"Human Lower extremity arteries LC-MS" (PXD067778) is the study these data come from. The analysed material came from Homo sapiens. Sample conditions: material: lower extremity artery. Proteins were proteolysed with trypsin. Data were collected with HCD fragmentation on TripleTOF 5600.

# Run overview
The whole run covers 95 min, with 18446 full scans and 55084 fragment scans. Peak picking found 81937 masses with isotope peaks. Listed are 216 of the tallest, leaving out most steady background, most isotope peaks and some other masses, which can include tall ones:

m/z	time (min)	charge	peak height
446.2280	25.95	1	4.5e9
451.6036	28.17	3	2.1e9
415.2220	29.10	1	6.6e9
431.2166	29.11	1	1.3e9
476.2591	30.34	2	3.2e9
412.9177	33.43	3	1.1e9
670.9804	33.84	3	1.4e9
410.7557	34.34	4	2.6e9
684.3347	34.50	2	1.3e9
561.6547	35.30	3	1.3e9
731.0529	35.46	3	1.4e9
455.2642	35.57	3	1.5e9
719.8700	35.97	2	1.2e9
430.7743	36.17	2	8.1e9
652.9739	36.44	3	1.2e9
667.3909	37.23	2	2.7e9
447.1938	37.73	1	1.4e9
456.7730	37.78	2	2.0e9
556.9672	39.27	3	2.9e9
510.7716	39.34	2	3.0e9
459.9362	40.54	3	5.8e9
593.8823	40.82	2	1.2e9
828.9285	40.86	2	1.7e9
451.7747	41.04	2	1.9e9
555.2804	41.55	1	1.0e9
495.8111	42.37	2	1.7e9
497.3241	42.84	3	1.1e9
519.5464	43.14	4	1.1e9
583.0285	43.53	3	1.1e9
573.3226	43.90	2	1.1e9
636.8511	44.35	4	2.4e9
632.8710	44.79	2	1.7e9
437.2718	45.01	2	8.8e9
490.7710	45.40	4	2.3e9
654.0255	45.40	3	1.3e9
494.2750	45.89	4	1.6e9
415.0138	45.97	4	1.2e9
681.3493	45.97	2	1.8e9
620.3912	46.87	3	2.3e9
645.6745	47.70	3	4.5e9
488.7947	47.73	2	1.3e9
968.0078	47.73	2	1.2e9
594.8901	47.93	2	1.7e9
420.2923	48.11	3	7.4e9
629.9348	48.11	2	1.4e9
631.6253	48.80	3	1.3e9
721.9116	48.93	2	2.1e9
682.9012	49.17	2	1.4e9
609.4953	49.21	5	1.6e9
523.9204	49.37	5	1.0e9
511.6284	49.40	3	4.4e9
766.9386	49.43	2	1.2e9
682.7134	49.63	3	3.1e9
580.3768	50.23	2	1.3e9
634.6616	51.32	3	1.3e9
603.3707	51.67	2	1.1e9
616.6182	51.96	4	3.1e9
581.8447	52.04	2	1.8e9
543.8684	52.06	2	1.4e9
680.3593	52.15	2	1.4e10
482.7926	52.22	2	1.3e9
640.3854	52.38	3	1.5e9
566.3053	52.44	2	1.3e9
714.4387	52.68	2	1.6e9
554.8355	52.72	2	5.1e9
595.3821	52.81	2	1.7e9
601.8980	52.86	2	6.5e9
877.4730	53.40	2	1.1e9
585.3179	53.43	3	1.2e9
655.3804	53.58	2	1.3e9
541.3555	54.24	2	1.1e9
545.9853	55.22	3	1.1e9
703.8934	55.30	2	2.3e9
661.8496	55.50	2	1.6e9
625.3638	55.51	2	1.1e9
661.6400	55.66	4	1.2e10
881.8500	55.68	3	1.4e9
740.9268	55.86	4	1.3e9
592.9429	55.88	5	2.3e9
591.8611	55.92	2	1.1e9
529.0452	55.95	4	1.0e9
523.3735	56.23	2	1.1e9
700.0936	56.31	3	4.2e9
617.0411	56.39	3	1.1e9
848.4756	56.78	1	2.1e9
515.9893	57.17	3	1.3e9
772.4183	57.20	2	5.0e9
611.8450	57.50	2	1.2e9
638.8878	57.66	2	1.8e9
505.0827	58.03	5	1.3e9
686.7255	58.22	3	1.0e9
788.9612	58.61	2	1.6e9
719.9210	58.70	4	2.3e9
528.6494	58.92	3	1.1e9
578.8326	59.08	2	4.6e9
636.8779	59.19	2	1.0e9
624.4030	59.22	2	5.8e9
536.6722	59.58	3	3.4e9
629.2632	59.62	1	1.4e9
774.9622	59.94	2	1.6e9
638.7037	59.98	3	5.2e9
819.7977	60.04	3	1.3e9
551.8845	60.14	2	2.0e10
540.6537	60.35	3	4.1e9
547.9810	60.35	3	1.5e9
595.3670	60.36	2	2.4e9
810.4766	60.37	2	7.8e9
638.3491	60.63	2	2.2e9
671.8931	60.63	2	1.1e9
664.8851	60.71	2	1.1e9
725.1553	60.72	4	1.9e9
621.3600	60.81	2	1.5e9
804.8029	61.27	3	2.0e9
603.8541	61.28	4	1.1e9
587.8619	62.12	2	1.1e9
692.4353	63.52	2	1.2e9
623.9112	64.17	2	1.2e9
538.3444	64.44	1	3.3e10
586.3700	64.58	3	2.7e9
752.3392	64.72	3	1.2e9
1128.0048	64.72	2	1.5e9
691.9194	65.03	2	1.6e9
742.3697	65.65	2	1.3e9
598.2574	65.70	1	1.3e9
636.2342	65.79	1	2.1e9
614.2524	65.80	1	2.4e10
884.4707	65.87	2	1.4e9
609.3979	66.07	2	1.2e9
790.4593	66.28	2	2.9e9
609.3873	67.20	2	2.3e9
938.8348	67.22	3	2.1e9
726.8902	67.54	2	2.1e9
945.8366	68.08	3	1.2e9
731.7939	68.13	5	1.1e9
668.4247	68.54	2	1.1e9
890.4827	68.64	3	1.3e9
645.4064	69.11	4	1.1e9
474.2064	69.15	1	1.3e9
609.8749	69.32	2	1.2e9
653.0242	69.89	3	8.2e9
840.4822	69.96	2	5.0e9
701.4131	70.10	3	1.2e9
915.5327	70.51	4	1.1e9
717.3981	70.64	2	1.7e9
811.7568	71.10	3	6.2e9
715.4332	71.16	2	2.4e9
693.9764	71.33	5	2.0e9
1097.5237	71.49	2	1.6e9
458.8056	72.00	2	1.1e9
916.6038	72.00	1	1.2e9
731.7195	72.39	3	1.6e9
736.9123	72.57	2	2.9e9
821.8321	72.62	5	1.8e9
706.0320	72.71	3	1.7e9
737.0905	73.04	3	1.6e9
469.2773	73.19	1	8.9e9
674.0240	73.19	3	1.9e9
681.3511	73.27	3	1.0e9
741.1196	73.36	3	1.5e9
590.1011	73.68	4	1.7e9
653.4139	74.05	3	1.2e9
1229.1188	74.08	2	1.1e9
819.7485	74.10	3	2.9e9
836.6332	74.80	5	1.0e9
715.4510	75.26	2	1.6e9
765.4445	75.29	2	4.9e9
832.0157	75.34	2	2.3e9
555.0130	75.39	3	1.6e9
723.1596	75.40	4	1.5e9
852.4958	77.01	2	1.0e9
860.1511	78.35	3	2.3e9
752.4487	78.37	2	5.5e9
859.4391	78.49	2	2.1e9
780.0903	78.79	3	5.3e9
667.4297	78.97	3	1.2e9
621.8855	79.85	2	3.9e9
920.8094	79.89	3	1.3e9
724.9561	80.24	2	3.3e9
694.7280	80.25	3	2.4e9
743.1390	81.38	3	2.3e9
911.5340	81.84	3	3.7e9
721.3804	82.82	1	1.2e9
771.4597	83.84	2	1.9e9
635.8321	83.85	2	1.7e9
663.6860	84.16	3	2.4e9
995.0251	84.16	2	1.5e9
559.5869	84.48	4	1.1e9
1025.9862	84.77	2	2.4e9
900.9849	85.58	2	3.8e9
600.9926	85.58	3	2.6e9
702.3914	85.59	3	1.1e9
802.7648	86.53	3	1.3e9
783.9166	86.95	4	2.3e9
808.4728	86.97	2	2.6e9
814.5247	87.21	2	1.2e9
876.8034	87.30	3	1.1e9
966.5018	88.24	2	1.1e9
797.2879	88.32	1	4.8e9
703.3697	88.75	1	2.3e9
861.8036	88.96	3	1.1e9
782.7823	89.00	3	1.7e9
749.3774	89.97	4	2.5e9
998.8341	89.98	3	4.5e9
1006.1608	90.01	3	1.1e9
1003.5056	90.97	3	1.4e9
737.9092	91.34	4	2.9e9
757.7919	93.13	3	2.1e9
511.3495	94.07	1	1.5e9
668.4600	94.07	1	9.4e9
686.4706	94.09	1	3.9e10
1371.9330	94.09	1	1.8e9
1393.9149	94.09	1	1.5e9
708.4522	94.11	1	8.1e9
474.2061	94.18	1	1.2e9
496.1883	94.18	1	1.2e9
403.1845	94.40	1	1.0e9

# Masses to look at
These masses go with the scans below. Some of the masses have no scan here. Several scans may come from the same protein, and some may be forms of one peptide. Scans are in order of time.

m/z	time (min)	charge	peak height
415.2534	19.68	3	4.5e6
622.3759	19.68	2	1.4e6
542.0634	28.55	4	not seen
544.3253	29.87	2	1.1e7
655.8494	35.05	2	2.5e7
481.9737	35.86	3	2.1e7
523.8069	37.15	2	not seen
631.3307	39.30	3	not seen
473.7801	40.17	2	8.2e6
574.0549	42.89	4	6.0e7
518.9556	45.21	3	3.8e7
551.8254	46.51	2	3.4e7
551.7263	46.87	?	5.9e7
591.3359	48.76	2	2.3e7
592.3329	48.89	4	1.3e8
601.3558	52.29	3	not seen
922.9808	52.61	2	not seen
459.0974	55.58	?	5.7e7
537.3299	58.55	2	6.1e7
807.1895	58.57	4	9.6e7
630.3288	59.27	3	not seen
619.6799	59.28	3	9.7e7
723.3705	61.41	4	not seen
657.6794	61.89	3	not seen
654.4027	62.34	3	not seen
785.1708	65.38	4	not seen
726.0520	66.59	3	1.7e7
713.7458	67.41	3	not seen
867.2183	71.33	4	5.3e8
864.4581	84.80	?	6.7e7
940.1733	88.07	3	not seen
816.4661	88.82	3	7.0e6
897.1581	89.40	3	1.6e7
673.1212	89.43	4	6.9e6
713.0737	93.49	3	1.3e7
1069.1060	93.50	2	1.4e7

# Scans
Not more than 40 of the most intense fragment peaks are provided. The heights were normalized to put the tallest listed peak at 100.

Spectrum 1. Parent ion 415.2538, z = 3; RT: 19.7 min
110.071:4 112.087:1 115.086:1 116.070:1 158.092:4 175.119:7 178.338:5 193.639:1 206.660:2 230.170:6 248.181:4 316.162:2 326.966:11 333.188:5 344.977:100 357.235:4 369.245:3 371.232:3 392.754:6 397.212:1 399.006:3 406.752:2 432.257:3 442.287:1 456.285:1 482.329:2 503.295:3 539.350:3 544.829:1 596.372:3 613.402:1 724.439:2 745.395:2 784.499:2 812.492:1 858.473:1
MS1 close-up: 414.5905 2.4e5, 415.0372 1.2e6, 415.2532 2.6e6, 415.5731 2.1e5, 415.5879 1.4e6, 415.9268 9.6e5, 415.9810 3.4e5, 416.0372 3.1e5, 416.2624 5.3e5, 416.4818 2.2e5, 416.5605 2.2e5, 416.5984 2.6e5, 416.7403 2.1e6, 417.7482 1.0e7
Peak assignments:
* 175.119 = y(1)
* 333.188 = y(3)
* 432.257 = y(4)
* 503.295 = y(5)
* 745.395 = y(8)
* 858.473 = y(9)
* 193.639 = b(1)++
* 613.402 = b(4)
* 371.232 = b(5)++
* 812.492 = b(6)
* 406.752 = b(6)++
* 456.285 = b(7)++
* 158.092 = y(1)-NH3
* 316.162 = y(3)-NH3
* 482.329 = b(2)-NH3
* 539.350 = b(3)-NH3
* 596.372 = b(4)-NH3
* 724.439 = b(5)-NH3
* 784.499 = a(6)
* 112.087 = imm. R-NH3
* 230.170 = intact tag
Hits:
1) [+229.1629]-RLGGQAVGTR (99%)
From: Laminin subunit alpha-5 (LAMA5, O15230)

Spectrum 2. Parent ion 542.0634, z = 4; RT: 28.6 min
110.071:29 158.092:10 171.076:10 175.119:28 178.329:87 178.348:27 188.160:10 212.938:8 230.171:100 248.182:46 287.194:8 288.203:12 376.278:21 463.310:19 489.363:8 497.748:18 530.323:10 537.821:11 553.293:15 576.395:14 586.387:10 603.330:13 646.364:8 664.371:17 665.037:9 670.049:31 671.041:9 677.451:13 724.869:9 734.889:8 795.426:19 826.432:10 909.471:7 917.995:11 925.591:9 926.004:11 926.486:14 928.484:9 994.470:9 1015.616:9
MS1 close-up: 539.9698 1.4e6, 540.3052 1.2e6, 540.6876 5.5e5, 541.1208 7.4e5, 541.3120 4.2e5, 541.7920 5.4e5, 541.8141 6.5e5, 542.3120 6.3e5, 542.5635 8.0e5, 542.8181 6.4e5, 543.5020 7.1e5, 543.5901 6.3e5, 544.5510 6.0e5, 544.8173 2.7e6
Peak assignments:
* 376.278 = y(1)
* 463.310 = y(2)
* 576.395 = y(3)
* 677.451 = y(4)
* 586.387 = y(6)++
* 994.470 = b(7)
* 497.748 = b(7)++
* 795.426 = b(10)++
* 110.071 = imm. H
* 230.171 = intact tag
Hits:
1) [+229.1629]-YSGREGDK[+229.1629]HTLSK[+229.1629] (90%)
From: Protein S100-A6 (S100A6, P06703)

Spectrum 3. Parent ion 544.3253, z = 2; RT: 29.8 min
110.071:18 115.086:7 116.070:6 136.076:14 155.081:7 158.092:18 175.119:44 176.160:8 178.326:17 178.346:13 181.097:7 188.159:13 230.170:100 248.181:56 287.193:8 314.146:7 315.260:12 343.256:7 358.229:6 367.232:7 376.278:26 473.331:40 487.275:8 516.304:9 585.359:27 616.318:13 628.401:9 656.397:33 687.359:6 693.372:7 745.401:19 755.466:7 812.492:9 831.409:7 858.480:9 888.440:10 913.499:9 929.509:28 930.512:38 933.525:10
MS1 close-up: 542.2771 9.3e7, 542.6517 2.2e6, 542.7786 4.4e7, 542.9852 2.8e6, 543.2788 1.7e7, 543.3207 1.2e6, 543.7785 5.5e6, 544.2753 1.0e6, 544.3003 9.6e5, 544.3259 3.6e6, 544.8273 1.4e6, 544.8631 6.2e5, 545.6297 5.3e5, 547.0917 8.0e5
Compared with scan 1, this peptide measures about 156.10 Da lighter. Shared peaks include scan 1's y(1) and y(8). Shifted by that mass: scan 1's b(6) to 656.397 (b(5) here).
Peak assignments:
* 175.119 = y(1)
* 745.401 = y(8)
* 343.256 = b(1)
* 585.359 = b(4)
* 656.397 = b(5)
* 755.466 = b(6)
* 812.492 = b(7)
* 158.092 = y(1)-NH3
* 315.260 = a(1)
* 628.401 = a(5)
* 314.146 = GGQA internal
* 230.170 = intact tag
Hits:
1) [+229.1629]-LGGQAVGTR (99%)
From: Laminin subunit alpha-5 (LAMA5, O15230)

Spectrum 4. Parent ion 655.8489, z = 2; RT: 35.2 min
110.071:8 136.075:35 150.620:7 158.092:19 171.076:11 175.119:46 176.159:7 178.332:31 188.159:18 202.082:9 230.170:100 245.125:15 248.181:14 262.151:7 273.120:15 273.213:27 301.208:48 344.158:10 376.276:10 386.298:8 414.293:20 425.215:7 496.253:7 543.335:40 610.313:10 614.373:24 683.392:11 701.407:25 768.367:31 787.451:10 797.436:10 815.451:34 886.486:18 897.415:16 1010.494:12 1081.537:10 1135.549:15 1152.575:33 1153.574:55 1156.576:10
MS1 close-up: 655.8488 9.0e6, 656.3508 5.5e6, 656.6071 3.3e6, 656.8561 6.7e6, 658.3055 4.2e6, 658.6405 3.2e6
Peak assignments:
* 175.119 = y(1)
* 262.151 = y(2)
* 425.215 = y(3)
* 496.253 = y(4)
* 768.367 = y(7)
* 897.415 = y(8)
* 1010.494 = y(9)
* 301.208 = b(1)
* 414.293 = b(2)
* 543.335 = b(3)
* 614.373 = b(4)
* 701.407 = b(5)
* 815.451 = b(6)
* 886.486 = b(7)
* 158.092 = y(1)-NH3
* 245.125 = y(2)-NH3
* 683.392 = b(5)-H2O
* 797.436 = b(6)-H2O
* 273.213 = a(1)
* 386.298 = a(2)
* 787.451 = a(6)
* 202.082 = SN internal
* 273.120 = ASN internal
* 344.158 = ASNA internal
* 136.075 = imm. Y
* 230.170 = intact tag
Hits:
1) [+229.1629]-AIEASNAYSR (99%)
From: Laminin subunit alpha-5 (LAMA5, O15230)

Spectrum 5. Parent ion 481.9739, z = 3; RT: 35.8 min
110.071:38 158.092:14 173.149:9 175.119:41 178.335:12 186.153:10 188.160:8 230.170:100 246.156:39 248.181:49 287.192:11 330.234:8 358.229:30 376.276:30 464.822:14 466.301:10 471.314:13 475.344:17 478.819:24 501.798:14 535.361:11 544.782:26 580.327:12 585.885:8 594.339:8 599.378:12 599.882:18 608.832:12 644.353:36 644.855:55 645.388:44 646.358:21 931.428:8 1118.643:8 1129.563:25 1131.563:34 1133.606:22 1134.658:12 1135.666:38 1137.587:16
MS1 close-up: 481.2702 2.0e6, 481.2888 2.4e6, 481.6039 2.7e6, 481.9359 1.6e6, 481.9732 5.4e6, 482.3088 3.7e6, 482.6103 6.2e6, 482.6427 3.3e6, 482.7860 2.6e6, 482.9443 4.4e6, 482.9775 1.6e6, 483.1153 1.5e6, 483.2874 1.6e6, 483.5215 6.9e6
Peak assignments:
* 175.119 = y(1)
* 246.156 = y(2)
* 358.229 = b(1)
* 471.314 = b(2)
* 599.378 = b(3)
* 478.819 = b(4)++
* 535.361 = b(5)++
* 599.882 = b(6)++
* 158.092 = y(1)-NH3
* 330.234 = a(1)
* 230.170 = intact tag
Hits:
1) [+229.1629]-QIQK[+229.1629]LEAR (50%)
2) [+229.1629]-QLQK[+229.1629]LEAR (50%)
Leucine and isoleucine cannot be told apart here.
From: Myosin-7 (MYH7, P12883) (or a close relative)

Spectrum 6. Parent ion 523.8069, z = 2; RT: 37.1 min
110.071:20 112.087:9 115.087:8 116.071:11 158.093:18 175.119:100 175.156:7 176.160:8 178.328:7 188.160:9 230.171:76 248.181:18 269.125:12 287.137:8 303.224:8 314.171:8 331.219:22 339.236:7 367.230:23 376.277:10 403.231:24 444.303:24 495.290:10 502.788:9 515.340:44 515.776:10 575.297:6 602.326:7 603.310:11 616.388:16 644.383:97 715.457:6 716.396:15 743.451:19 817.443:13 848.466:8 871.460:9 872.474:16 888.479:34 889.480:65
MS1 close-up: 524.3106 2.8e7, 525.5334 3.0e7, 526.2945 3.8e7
Peak assignments:
* 175.119 = y(1)
* 403.231 = y(3)
* 603.310 = y(5)
* 716.396 = y(6)
* 331.219 = b(1)
* 444.303 = b(2)
* 515.340 = b(3)
* 644.383 = b(4)
* 743.451 = b(5)
* 158.093 = y(1)-NH3
* 287.137 = y(2)-NH3
* 303.224 = a(1)
* 616.388 = a(4)
* 715.457 = a(5)
* 314.171 = LAE internal
* 112.087 = imm. R-NH3
* 230.171 = intact tag
Hits:
1) [+229.1629]-TLAEVER (98%)
From: Laminin subunit alpha-5 (LAMA5, O15230) (or a close relative)

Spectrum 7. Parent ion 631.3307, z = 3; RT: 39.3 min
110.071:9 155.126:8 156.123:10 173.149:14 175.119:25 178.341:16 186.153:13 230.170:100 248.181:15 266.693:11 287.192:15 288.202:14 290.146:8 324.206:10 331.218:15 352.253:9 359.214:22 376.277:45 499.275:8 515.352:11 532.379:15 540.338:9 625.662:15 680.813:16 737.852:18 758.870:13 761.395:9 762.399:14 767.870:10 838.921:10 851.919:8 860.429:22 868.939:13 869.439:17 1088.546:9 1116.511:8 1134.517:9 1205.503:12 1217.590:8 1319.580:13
Peak assignments:
* 376.277 = y(1)
* 532.379 = y(2)
* 266.693 = y(2)++
* 324.206 = y(3)++
* 359.214 = b(1)
* 515.352 = y(2)-NH3
* 331.218 = a(1)
* 625.662 = parent-NH3+++
* 230.170 = intact tag
Hits:
1) [+229.1629]-ELTYQTEEDRK[+229.1629] with a sodium ion in place of a proton (+21.982 Da); the site is not settled (40%)
2) anything else (60%)
From: Myosin-7 (MYH7, P12883) (or a close relative), if the peptide is right

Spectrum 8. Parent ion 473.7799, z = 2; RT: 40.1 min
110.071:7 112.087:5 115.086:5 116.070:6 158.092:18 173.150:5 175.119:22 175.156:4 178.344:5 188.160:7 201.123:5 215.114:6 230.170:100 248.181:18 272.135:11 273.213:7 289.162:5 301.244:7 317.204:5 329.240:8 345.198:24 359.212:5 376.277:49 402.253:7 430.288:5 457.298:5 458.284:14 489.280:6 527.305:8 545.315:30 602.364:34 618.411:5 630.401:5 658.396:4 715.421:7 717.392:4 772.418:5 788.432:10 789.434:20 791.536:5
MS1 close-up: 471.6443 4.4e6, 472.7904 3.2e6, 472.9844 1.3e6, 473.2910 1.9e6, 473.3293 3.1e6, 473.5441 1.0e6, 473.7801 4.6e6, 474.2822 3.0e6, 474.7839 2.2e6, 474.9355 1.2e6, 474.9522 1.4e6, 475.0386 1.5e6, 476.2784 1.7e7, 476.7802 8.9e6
Peak assignments:
* 175.119 = y(1)
* 289.162 = y(3)
* 489.280 = y(5)
* 602.364 = y(6)
* 345.198 = b(1)
* 458.284 = b(2)
* 545.315 = b(3)
* 658.396 = b(4)
* 715.421 = b(5)
* 158.092 = y(1)-NH3
* 215.114 = y(2)-NH3
* 272.135 = y(3)-NH3
* 527.305 = b(3)-H2O
* 317.204 = a(1)
* 430.288 = a(2)
* 630.401 = a(4)
* 201.123 = IS internal
* 112.087 = imm. R-NH3
* 230.170 = intact tag
Hits:
1) [+229.1629]-DISIGGR (99%)
From: Laminin subunit alpha-5 (LAMA5, O15230)

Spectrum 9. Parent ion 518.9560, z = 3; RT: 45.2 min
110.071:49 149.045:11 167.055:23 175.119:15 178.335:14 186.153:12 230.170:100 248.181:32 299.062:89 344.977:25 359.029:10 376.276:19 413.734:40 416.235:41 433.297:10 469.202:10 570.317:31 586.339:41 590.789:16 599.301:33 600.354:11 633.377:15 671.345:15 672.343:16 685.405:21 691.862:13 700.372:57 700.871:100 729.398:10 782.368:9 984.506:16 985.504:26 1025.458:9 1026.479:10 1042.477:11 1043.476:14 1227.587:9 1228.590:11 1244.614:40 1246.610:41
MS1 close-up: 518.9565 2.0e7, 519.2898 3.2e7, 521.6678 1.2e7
Peak assignments: no ion series assigned
Hits: not identified

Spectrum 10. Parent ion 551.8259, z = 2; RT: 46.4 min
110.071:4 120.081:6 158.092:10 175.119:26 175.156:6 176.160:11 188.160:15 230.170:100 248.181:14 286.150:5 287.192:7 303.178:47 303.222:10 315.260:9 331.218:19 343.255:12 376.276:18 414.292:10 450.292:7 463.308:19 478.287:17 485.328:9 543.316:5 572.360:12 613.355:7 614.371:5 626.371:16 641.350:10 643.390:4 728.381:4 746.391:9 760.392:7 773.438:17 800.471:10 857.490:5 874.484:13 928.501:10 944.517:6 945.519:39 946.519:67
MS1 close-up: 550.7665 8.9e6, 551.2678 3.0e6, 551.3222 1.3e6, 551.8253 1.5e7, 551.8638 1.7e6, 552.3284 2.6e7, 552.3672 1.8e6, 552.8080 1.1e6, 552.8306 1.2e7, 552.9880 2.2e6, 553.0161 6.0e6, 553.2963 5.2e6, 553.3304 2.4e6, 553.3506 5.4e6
Peak assignments:
* 175.119 = y(1)
* 303.178 = y(3)
* 760.392 = y(8)
* 343.255 = b(1)
* 414.292 = b(2)
* 485.328 = b(3)
* 572.360 = b(4)
* 800.471 = b(6)
* 857.490 = b(7)
* 158.092 = y(1)-NH3
* 286.150 = y(3)-NH3
* 315.260 = a(1)
* 543.316 = parent-NH3++
* 230.170 = intact tag
Hits:
1) [+229.1629]-LAASLDGAR (99%)
From: Laminin subunit alpha-5 (LAMA5, O15230)

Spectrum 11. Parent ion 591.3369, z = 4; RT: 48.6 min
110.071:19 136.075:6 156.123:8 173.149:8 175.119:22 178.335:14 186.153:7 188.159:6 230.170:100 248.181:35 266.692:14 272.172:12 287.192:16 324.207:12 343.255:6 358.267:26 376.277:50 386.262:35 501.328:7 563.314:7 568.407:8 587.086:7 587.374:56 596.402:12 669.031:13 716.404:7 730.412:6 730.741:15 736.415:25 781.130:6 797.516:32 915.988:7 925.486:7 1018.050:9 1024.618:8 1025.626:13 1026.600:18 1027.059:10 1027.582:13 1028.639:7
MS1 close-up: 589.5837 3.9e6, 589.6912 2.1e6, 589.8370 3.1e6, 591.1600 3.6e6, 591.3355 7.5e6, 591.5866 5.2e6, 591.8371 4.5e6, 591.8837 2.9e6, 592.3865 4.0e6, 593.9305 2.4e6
Peak assignments:
* 376.277 = y(1)
* 266.692 = y(2)++
* 324.207 = y(3)++
* 343.255 = b(1)
* 915.988 = b(11)++
* 358.267 = y(1)-H2O
* 587.086 = parent-NH3++++
* 136.075 = imm. Y
* 230.170 = intact tag
Hits:
1) [+229.1629]-IK[+229.1629]ELTYQTEEDRK[+229.1629], carrying a sodium ion in place of a proton (+21.982 Da) at an undetermined site (35%)
2) anything else (65%)
From: Myosin-7 (MYH7, P12883), if the peptide is right

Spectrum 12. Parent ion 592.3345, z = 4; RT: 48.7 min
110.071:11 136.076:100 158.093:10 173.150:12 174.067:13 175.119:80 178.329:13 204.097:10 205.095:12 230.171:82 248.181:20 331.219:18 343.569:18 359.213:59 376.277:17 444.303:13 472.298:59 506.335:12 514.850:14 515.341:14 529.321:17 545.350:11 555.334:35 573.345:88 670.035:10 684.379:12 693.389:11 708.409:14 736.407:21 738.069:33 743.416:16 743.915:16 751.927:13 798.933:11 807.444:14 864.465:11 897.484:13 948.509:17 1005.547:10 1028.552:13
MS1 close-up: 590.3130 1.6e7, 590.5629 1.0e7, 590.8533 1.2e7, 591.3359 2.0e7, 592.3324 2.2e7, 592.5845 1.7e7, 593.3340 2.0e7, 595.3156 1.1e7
Peak assignments:
* 175.119 = y(1)
* 514.850 = y(6)++
* 343.569 = y(6)+++
* 751.927 = y(10)++
* 897.484 = y(12)++
* 670.035 = y(14)+++
* 359.213 = b(1)
* 472.298 = b(2)
* 573.345 = b(3)
* 736.407 = b(4)
* 864.465 = b(5)
* 158.093 = y(1)-NH3
* 506.335 = y(6)-NH3++
* 743.416 = y(10)-NH3++
* 807.444 = y(11)-NH3++
* 555.334 = b(3)-H2O
* 331.219 = a(1)
* 444.303 = a(2)
* 545.350 = a(3)
* 708.409 = a(4)
* 136.076 = imm. Y
* 230.171 = intact tag
* 743.915 = y(10)-NH3++ iso1
Hits:
1) [+229.1629]-ELTYQTEEDRK[+229.1629]NILR (50%)
2) [+229.1629]-ELTYQTEEDRK[+229.1629]NLLR (50%)
Leucine and isoleucine cannot be told apart here.
From: Myosin-7 (MYH7, P12883) (or a close relative)

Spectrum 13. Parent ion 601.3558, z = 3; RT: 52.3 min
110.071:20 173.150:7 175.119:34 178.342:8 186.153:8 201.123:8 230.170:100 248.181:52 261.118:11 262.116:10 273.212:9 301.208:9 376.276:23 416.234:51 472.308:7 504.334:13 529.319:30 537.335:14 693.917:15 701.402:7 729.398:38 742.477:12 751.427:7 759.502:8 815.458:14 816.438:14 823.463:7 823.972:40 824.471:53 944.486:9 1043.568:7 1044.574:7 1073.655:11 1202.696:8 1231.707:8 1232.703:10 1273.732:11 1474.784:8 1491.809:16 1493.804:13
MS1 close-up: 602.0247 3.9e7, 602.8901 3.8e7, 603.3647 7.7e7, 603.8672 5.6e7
Peak assignments:
* 175.119 = y(1)
* 759.502 = y(4)
* 1073.655 = y(7)
* 537.335 = y(7)++
* 1202.696 = y(8)
* 1273.732 = y(9)
* 693.917 = y(10)++
* 751.427 = y(11)++
* 301.208 = b(1)
* 416.234 = b(2)
* 529.319 = b(3)
* 729.398 = b(5)
* 816.438 = b(6)
* 944.486 = b(7)
* 1043.568 = b(8)
* 742.477 = y(4)-NH3
* 273.212 = a(1)
* 701.402 = a(5)
* 230.170 = intact tag
* 1044.574 = b(8) iso1
Hits:
1) [+229.1629]-ADIAESQVNK[+229.1629]LR (99%)
From: Myosin-7 (MYH7, P12883) (or a close relative)

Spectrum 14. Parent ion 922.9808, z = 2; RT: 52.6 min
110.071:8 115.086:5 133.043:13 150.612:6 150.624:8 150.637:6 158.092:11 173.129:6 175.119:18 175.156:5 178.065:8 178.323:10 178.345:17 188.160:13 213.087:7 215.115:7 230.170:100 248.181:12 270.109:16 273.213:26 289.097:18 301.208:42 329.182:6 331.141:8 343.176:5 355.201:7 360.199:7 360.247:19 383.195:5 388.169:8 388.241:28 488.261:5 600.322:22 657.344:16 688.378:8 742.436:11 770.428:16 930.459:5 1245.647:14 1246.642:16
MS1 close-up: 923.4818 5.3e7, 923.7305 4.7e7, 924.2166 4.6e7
Peak assignments:
* 175.119 = y(1)
* 360.199 = y(3)
* 488.261 = y(4)
* 688.378 = y(6)
* 1245.647 = y(11)
* 301.208 = b(1)
* 388.241 = b(2)
* 600.322 = b(4)
* 657.344 = b(5)
* 770.428 = b(6)
* 930.459 = b(7)
* 158.092 = y(1)-NH3
* 215.115 = y(2)-NH3
* 343.176 = y(3)-NH3
* 273.213 = a(1)
* 360.247 = a(2)
* 742.436 = a(6)
* 213.087 = PD internal
* 270.109 = PDG internal
* 289.097 = C[+57.0215]Q internal
* 329.182 = SLQ internal
* 383.195 = PDGL internal
* 388.169 = C[+57.0215]QV internal
* 133.043 = imm. C(cam)
* 230.170 = intact tag
* 1246.642 = y(11) iso1
Hits:
1) [+229.1629]-ASPDGLC[+57.0215]QVSLQQGR (99%)
From: Laminin subunit alpha-5 (LAMA5, O15230)

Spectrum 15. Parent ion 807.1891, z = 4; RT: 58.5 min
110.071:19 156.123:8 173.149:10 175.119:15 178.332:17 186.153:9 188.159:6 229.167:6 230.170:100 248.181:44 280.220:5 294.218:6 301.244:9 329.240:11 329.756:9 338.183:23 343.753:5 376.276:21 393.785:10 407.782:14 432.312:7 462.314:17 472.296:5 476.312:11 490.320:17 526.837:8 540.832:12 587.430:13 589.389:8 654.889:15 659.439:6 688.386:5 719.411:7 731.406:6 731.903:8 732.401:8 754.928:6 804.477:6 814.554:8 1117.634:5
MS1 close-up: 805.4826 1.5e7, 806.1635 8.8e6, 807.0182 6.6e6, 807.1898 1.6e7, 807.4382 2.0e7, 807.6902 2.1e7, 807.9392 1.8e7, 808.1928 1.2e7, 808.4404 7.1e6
Peak assignments:
* 376.276 = y(1)
* 490.320 = y(2)
* 589.389 = y(3)
* 804.477 = y(5)
* 1117.634 = y(8)
* 587.430 = b(1)
* 294.218 = b(1)++
* 343.753 = b(2)++
* 814.554 = b(3)
* 407.782 = b(3)++
* 476.312 = b(4)++
* 540.832 = b(5)++
* 654.889 = b(7)++
* 719.411 = b(8)++
* 754.928 = b(9)++
* 110.071 = imm. H
* 230.170 = intact tag
Hits:
1) [+229.1629]-K[+229.1629]VQHELDEAEERADIAESQVNK[+229.1629] (99%)
From: Myosin-7 (MYH7, P12883) (or a close relative)

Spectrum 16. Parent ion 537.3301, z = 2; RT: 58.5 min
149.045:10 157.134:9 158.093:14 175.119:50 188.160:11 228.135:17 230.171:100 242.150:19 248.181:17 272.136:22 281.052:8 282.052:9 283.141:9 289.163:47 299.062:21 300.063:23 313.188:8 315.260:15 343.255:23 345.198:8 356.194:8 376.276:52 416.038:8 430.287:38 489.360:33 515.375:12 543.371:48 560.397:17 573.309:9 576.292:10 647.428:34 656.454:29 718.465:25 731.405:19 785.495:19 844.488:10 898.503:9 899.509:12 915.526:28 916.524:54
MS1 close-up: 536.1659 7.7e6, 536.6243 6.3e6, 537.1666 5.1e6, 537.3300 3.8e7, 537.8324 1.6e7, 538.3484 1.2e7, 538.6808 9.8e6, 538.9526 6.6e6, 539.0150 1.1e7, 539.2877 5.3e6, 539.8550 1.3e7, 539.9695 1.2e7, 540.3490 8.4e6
Peak assignments:
* 175.119 = y(1)
* 289.163 = y(2)
* 731.405 = y(6)
* 343.255 = b(1)
* 430.287 = b(2)
* 543.371 = b(3)
* 656.454 = b(4)
* 785.495 = b(5)
* 158.093 = y(1)-NH3
* 272.136 = y(2)-NH3
* 315.260 = a(1)
* 515.375 = a(3)
* 230.171 = intact tag
Hits:
1) [+229.1629]-LSILENR (99%)
From: Laminin subunit alpha-5 (LAMA5, O15230)

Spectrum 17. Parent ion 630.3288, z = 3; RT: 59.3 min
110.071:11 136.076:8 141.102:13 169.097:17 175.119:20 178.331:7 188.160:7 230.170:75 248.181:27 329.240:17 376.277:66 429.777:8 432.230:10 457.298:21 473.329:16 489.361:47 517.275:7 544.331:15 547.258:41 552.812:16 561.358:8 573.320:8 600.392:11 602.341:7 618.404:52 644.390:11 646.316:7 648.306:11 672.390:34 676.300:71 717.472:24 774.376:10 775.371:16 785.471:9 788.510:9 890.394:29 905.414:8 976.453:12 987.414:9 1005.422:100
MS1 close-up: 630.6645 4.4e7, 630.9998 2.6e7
Peak assignments:
* 175.119 = y(1)
* 517.275 = y(4)
* 646.316 = y(5)
* 774.376 = y(6)
* 905.414 = y(7)
* 976.453 = y(8)
* 329.240 = b(1)
* 457.298 = b(2)
* 544.331 = b(3)
* 672.390 = b(4)
* 785.471 = b(5)
* 644.390 = a(4)
* 230.170 = intact tag
Hits:
1) [+229.1629]-VQSQLQAMQENVER (99%)
From: Laminin subunit alpha-5 (LAMA5, O15230)

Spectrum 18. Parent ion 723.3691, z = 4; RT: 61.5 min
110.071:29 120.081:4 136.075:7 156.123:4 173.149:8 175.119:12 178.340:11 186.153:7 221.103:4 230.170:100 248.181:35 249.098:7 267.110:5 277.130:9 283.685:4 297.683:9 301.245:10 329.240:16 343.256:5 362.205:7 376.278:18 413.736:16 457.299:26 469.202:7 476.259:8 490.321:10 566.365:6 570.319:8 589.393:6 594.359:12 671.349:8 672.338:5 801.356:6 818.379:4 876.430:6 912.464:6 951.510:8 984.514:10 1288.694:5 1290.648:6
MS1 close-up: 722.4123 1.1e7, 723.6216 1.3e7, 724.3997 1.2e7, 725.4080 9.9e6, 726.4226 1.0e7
Peak assignments:
* 376.278 = y(1)
* 490.321 = y(2)
* 589.393 = y(3)
* 570.319 = y(8)++
* 329.240 = b(1)
* 457.299 = b(2)
* 594.359 = b(3)
* 297.683 = b(3)++
* 362.205 = b(4)++
* 951.510 = b(6)
* 476.259 = b(6)++
* 876.430 = b(13)++
* 301.245 = a(1)
* 566.365 = a(3)
* 110.071 = imm. H
* 230.170 = intact tag
Hits:
1) [+229.1629]-VQHELDEAEERADIAESQVNK[+229.1629] with a sodium ion in place of a proton (+21.982 Da); the site is not settled (40%)
2) anything else (60%)
From: Myosin-7 (MYH7, P12883) (or a close relative), if the peptide is right

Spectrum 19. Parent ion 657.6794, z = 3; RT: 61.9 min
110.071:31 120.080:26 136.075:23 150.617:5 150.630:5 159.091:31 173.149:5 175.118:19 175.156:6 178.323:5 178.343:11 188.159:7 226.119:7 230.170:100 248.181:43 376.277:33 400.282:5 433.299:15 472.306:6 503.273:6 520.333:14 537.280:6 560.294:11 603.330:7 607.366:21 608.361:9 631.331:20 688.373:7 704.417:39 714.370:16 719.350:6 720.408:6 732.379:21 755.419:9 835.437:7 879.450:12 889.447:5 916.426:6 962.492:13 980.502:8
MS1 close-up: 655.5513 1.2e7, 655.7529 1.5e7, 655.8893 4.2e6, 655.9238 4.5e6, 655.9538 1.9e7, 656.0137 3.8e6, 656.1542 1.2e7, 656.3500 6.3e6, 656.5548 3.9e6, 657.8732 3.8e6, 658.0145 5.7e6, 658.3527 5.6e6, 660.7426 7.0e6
Peak assignments:
* 376.277 = y(1)
* 433.299 = y(2)
* 520.333 = y(3)
* 607.366 = y(4)
* 704.417 = y(5)
* 503.273 = b(3)
* 560.294 = b(4)
* 631.331 = b(5)
* 732.379 = b(6)
* 879.450 = b(7)
* 980.502 = b(8)
* 714.370 = b(6)-H2O
* 962.492 = b(8)-H2O
* 120.080 = imm. F
* 159.091 = imm. W
* 230.170 = intact tag
Hits:
1) [+229.1629]-DASGATFTWTPSSGK[+229.1629] (99%)
From: Immunoglobulin alpha-2 heavy chain (P0DOX2) (or a close relative)

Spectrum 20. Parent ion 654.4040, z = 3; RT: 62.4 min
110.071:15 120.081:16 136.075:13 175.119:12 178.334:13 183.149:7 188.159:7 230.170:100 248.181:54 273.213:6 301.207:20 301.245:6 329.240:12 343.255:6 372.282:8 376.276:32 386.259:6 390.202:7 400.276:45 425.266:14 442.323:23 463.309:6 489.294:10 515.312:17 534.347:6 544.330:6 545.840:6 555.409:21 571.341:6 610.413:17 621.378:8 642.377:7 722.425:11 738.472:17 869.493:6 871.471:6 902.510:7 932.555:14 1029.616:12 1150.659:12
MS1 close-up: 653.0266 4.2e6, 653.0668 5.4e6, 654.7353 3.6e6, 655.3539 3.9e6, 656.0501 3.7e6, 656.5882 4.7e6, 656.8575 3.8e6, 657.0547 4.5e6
Peak assignments:
* 376.276 = y(1)
* 463.309 = y(2)
* 534.347 = y(3)
* 621.378 = y(4)
* 722.425 = y(5)
* 932.555 = y(7)
* 515.312 = y(8)++
* 301.207 = b(1)
* 400.276 = b(2)
* 610.413 = b(4)
* 738.472 = b(5)
* 273.213 = a(1)
* 372.282 = a(2)
* 230.170 = intact tag
Hits:
1) [+229.1629]-AVPLQPPPPLTSASK[+229.1629] (90%)
From: Laminin subunit alpha-5 (LAMA5, O15230)

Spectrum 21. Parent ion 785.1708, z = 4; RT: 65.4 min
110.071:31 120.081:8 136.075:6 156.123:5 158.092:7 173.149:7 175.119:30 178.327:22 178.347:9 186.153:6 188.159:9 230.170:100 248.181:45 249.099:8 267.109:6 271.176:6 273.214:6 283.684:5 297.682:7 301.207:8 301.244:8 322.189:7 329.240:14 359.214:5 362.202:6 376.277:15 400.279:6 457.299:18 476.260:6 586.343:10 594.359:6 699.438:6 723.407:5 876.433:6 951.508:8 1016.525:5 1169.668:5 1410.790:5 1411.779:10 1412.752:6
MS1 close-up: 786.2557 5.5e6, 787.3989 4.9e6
Peak assignments:
* 175.119 = y(1)
* 329.240 = b(1)
* 457.299 = b(2)
* 594.359 = b(3)
* 297.682 = b(3)++
* 723.407 = b(4)
* 362.202 = b(4)++
* 951.508 = b(6)
* 476.260 = b(6)++
* 876.433 = b(13)++
* 158.092 = y(1)-NH3
* 271.176 = y(2)-NH3
* 301.244 = a(1)
* 699.438 = QVNK[+229.1629] internal
* 110.071 = imm. H
* 230.170 = intact tag
Hits:
1) [+229.1629]-VQHELDEAEERADIAESQVNK[+229.1629]LR (90%)
From: Myosin-7 (MYH7, P12883) (or a close relative)

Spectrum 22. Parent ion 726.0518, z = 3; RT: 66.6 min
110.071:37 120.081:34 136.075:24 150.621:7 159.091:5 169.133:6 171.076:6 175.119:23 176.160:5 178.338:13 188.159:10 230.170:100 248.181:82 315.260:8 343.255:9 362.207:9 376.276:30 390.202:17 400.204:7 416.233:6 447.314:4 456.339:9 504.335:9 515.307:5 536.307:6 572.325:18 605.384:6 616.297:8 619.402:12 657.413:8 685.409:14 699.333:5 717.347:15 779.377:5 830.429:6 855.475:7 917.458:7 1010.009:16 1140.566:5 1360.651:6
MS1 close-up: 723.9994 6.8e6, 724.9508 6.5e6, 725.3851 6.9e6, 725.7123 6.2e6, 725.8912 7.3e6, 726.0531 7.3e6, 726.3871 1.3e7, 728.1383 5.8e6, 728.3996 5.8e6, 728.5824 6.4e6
Peak assignments: no ion series assigned
Hits: unknown

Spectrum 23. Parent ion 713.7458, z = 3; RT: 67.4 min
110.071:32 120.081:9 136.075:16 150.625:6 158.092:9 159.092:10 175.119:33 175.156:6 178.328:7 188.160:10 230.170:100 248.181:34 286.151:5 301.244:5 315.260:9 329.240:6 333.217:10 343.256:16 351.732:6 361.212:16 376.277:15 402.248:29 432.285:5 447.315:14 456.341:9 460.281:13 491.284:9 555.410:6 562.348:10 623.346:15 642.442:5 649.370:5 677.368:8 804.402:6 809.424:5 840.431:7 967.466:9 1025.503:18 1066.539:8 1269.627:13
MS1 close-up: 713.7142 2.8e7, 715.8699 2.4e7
Peak assignments:
* 175.119 = y(1)
* 343.256 = b(1)
* 456.341 = b(2)
* 158.092 = y(1)-NH3
* 286.151 = y(2)-H2O
* 315.260 = a(1)
* 110.071 = imm. H
* 230.170 = intact tag
Hits:
1) [+229.1629]-LLHSLDQAK[+229.1629]EELER (60%)
2) anything else (40%)
From: Laminin subunit alpha-5 (LAMA5, O15230), if the peptide is right
Likely also present: [+229.1629]-MVYWTDVAGR (2+, m/z 713.87): y(4) 402.248, b(2) 460.281, b(3) 623.346, y(7) 804.402, b(4) 809.424, y(8) 967.466, b(6) 1025.503

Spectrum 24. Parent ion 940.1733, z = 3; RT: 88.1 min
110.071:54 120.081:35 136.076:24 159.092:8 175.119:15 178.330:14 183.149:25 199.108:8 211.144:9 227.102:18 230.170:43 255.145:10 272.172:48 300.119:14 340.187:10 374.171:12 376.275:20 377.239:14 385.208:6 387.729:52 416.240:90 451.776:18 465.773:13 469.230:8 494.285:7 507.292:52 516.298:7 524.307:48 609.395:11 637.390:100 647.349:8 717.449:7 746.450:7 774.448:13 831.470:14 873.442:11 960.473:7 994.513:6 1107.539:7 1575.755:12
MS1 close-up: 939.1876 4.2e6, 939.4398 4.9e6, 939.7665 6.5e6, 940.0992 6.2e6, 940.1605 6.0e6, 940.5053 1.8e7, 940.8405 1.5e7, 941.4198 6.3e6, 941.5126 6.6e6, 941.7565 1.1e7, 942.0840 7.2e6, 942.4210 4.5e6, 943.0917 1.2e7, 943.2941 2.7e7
Peak assignments:
* 175.119 = y(1)
* 272.172 = y(2)
* 647.349 = y(5)
* 873.442 = y(7)
* 960.473 = y(8)
* 1107.539 = y(9)
* 1575.755 = y(13)
* 994.513 = y(17)++
* 377.239 = b(1)
* 524.307 = b(2)
* 637.390 = b(3)
* 774.448 = b(4)
* 387.729 = b(4)++
* 831.470 = b(5)
* 416.240 = b(5)++
* 465.773 = b(6)++
* 516.298 = b(7)++
* 255.145 = y(2)-NH3
* 507.292 = b(7)-H2O++
* 609.395 = a(3)
* 746.450 = a(4)
* 183.149 = PI-CO internal
* 199.108 = PE-CO internal
* 211.144 = PI internal
* 227.102 = PE internal
* 340.187 = PIE internal
* 374.171 = PEF internal
* 469.230 = PIEE internal
* 110.071 = imm. H
* 120.081 = imm. F
* 230.170 = intact tag
Hits:
1) [+229.1629]-FFLHGVTLVPIEEFSPEFVEPR (99%)
From: Laminin subunit alpha-5 (LAMA5, O15230)

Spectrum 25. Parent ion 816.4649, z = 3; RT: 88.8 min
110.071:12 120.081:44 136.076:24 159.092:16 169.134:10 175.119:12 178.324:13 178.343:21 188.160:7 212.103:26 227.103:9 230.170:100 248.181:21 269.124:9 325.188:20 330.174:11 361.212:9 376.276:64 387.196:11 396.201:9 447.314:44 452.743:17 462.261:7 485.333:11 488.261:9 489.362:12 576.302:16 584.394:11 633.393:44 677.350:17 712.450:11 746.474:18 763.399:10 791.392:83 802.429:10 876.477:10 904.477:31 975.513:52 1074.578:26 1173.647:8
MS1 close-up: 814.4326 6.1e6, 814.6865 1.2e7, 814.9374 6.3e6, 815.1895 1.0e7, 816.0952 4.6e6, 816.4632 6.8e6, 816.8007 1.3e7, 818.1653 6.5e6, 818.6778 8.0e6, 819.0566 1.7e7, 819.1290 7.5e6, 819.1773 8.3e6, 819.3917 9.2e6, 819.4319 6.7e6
Peak assignments:
* 376.276 = y(1)
* 447.314 = y(2)
* 633.393 = y(3)
* 746.474 = y(4)
* 361.212 = b(1)
* 462.261 = b(2)
* 576.302 = b(3)
* 677.350 = b(4)
* 791.392 = b(5)
* 904.477 = b(6)
* 975.513 = b(7)
* 1074.578 = b(8)
* 1173.647 = b(9)
* 763.399 = a(5)
* 876.477 = a(6)
* 212.103 = PN internal
* 269.124 = GPN internal
* 325.188 = PNL internal
* 120.081 = imm. F
* 159.092 = imm. W
* 230.170 = intact tag
Hits:
1) [+229.1629]-MTNTNLAVVFGPNLLWAK[+229.1629] (99%)
From: Rho GTPase-activating protein 1 (ARHGAP1, Q07960)

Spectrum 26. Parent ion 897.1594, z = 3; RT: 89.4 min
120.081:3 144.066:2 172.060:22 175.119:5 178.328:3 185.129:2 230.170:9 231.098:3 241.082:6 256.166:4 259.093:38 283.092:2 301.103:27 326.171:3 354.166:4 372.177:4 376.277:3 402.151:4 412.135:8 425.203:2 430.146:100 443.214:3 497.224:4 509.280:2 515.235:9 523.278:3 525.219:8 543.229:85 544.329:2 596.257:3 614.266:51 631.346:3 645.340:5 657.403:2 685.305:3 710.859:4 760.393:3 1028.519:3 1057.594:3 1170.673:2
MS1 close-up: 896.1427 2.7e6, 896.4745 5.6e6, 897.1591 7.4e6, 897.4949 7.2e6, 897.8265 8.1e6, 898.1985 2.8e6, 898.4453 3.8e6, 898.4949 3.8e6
Peak assignments:
* 175.119 = y(1)
* 657.403 = y(5)
* 1057.594 = y(9)
* 1170.673 = y(10)
* 544.329 = b(3)
* 523.278 = b(7)++
* 645.340 = b(9)++
* 710.859 = b(10)++
* 760.393 = b(11)++
* 1028.519 = b(7)-NH3
* 230.170 = intact tag
Hits:
1) [+229.1629]-NTVSREELMMVLASLEQLQIR (90%)
From: Laminin subunit alpha-5 (LAMA5, O15230)

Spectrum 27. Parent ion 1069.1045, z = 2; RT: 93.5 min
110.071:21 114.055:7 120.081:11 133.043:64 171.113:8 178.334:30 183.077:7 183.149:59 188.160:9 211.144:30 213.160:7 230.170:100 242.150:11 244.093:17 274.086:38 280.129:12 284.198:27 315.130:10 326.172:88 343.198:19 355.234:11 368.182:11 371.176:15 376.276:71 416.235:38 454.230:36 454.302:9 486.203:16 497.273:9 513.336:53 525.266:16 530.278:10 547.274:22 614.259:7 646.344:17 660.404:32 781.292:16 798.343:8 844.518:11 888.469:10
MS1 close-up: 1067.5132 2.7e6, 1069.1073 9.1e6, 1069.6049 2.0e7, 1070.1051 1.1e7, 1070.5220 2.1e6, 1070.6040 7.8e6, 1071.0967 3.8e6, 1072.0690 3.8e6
Peak assignments:
* 376.276 = y(1)
* 513.336 = y(2)
* 660.404 = y(3)
* 844.518 = y(5)
* 114.055 = b(1)
* 274.086 = b(2)
* 798.343 = b(7)
* 242.150 = AIG internal
* 284.198 = IGL internal
* 315.130 = DQA internal
* 326.172 = PLD internal
* 355.234 = AIGL internal
* 371.176 = C[+57.0215]PL internal
* 454.230 = PLDQ internal
* 486.203 = C[+57.0215]PLD internal
* 525.266 = PLDQA internal
* 110.071 = imm. H
* 120.081 = imm. F
* 133.043 = imm. C(cam)
* 230.170 = intact tag
Hits:
1) [+42.0106]-AC[+57.0215]PLDQAIGLLVAIFHK[+229.1629] (90%)
From: Protein S100-A6 (S100A6, P06703)

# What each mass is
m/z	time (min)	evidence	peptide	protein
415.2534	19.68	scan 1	[+229.1629]-RLGGQAVGTR	LAMA5
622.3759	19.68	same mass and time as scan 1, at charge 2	[+229.1629]-RLGGQAVGTR	LAMA5
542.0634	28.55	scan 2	[+229.1629]-YSGREGDK[+229.1629]HTLSK[+229.1629]	S100A6
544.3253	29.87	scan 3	[+229.1629]-LGGQAVGTR	LAMA5
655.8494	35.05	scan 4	[+229.1629]-AIEASNAYSR	LAMA5
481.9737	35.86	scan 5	[+229.1629]-QIQK[+229.1629]LEAR (I or L uncertain)	MYH7 (or a close relative)
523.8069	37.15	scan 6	[+229.1629]-TLAEVER	LAMA5 (or a close relative)
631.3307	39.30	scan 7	[+229.1629]-ELTYQTEEDRK[+229.1629] + a sodium ion in place of a proton (+21.982 Da) (site open) (only a guess)	MYH7 (or a close relative), if the peptide is right
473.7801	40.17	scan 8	[+229.1629]-DISIGGR	LAMA5
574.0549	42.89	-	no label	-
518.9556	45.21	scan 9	no label	-
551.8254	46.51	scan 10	[+229.1629]-LAASLDGAR	LAMA5
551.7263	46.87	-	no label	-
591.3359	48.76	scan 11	[+229.1629]-IK[+229.1629]ELTYQTEEDRK[+229.1629] plus a sodium ion in place of a proton (+21.982 Da), site not determined (only a guess)	MYH7, if the peptide is right
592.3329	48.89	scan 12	[+229.1629]-ELTYQTEEDRK[+229.1629]NILR (I or L uncertain)	MYH7 (or a close relative)
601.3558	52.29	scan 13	[+229.1629]-ADIAESQVNK[+229.1629]LR	MYH7 (or a close relative)
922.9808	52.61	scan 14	[+229.1629]-ASPDGLC[+57.0215]QVSLQQGR	LAMA5
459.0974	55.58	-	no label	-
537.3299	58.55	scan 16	[+229.1629]-LSILENR	LAMA5
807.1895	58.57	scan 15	[+229.1629]-K[+229.1629]VQHELDEAEERADIAESQVNK[+229.1629]	MYH7 (or a close relative)
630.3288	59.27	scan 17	[+229.1629]-VQSQLQAMQENVER	LAMA5
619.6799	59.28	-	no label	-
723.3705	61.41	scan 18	[+229.1629]-VQHELDEAEERADIAESQVNK[+229.1629] + a sodium ion in place of a proton (+21.982 Da) (site open) (only a guess)	MYH7 (or a close relative), if the peptide is right
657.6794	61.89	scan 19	[+229.1629]-DASGATFTWTPSSGK[+229.1629]	Immunoglobulin alpha-2 heavy chain (P0DOX2) (or a close relative)
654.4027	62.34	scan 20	[+229.1629]-AVPLQPPPPLTSASK[+229.1629]	LAMA5
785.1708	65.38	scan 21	[+229.1629]-VQHELDEAEERADIAESQVNK[+229.1629]LR	MYH7 (or a close relative)
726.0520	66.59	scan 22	no label	-
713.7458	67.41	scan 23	[+229.1629]-LLHSLDQAK[+229.1629]EELER (uncertain)	LAMA5, if the peptide is right
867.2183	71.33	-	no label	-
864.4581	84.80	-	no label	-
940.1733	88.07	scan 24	[+229.1629]-FFLHGVTLVPIEEFSPEFVEPR	LAMA5
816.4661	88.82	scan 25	[+229.1629]-MTNTNLAVVFGPNLLWAK[+229.1629]	ARHGAP1
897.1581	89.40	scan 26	[+229.1629]-NTVSREELMMVLASLEQLQIR	LAMA5
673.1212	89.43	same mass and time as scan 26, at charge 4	[+229.1629]-NTVSREELMMVLASLEQLQIR	LAMA5
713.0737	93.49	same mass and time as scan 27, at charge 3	[+42.0106]-AC[+57.0215]PLDQAIGLLVAIFHK[+229.1629]	S100A6
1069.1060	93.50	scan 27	[+42.0106]-AC[+57.0215]PLDQAIGLLVAIFHK[+229.1629]	S100A6

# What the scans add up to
- Scans 1, 3, 4, 6, 8, 10, 14, 16, 17, 20, 24 and 26: 12 peptides of Laminin subunit alpha-5 (LAMA5, O15230). These scans cover residues 293-299, 1182-1203, 1776-1796, 2249-2258, 2315-2321, 2457-2465, 2518-2527, 2646-2659, 2697-2703, 3011-3025 and 3166-3180 of its 3695 residues. 1 of the peptides could also come from a close relative. Scan 23 may belong here too.
- Scans 2 and 27: 2 peptides of Protein S100-A6 (S100A6, P06703). These scans cover residues 2-31 of its 90 residues.
- Scans 5, 12, 13, 15 and 21: 5 peptides of Myosin-7 (MYH7, P12883). These scans cover residues 1811-1818, 1849-1863 and 1898-1921 of its 1935 residues. Each could also come from a close relative. Scans 7, 11 and 18 may belong here too.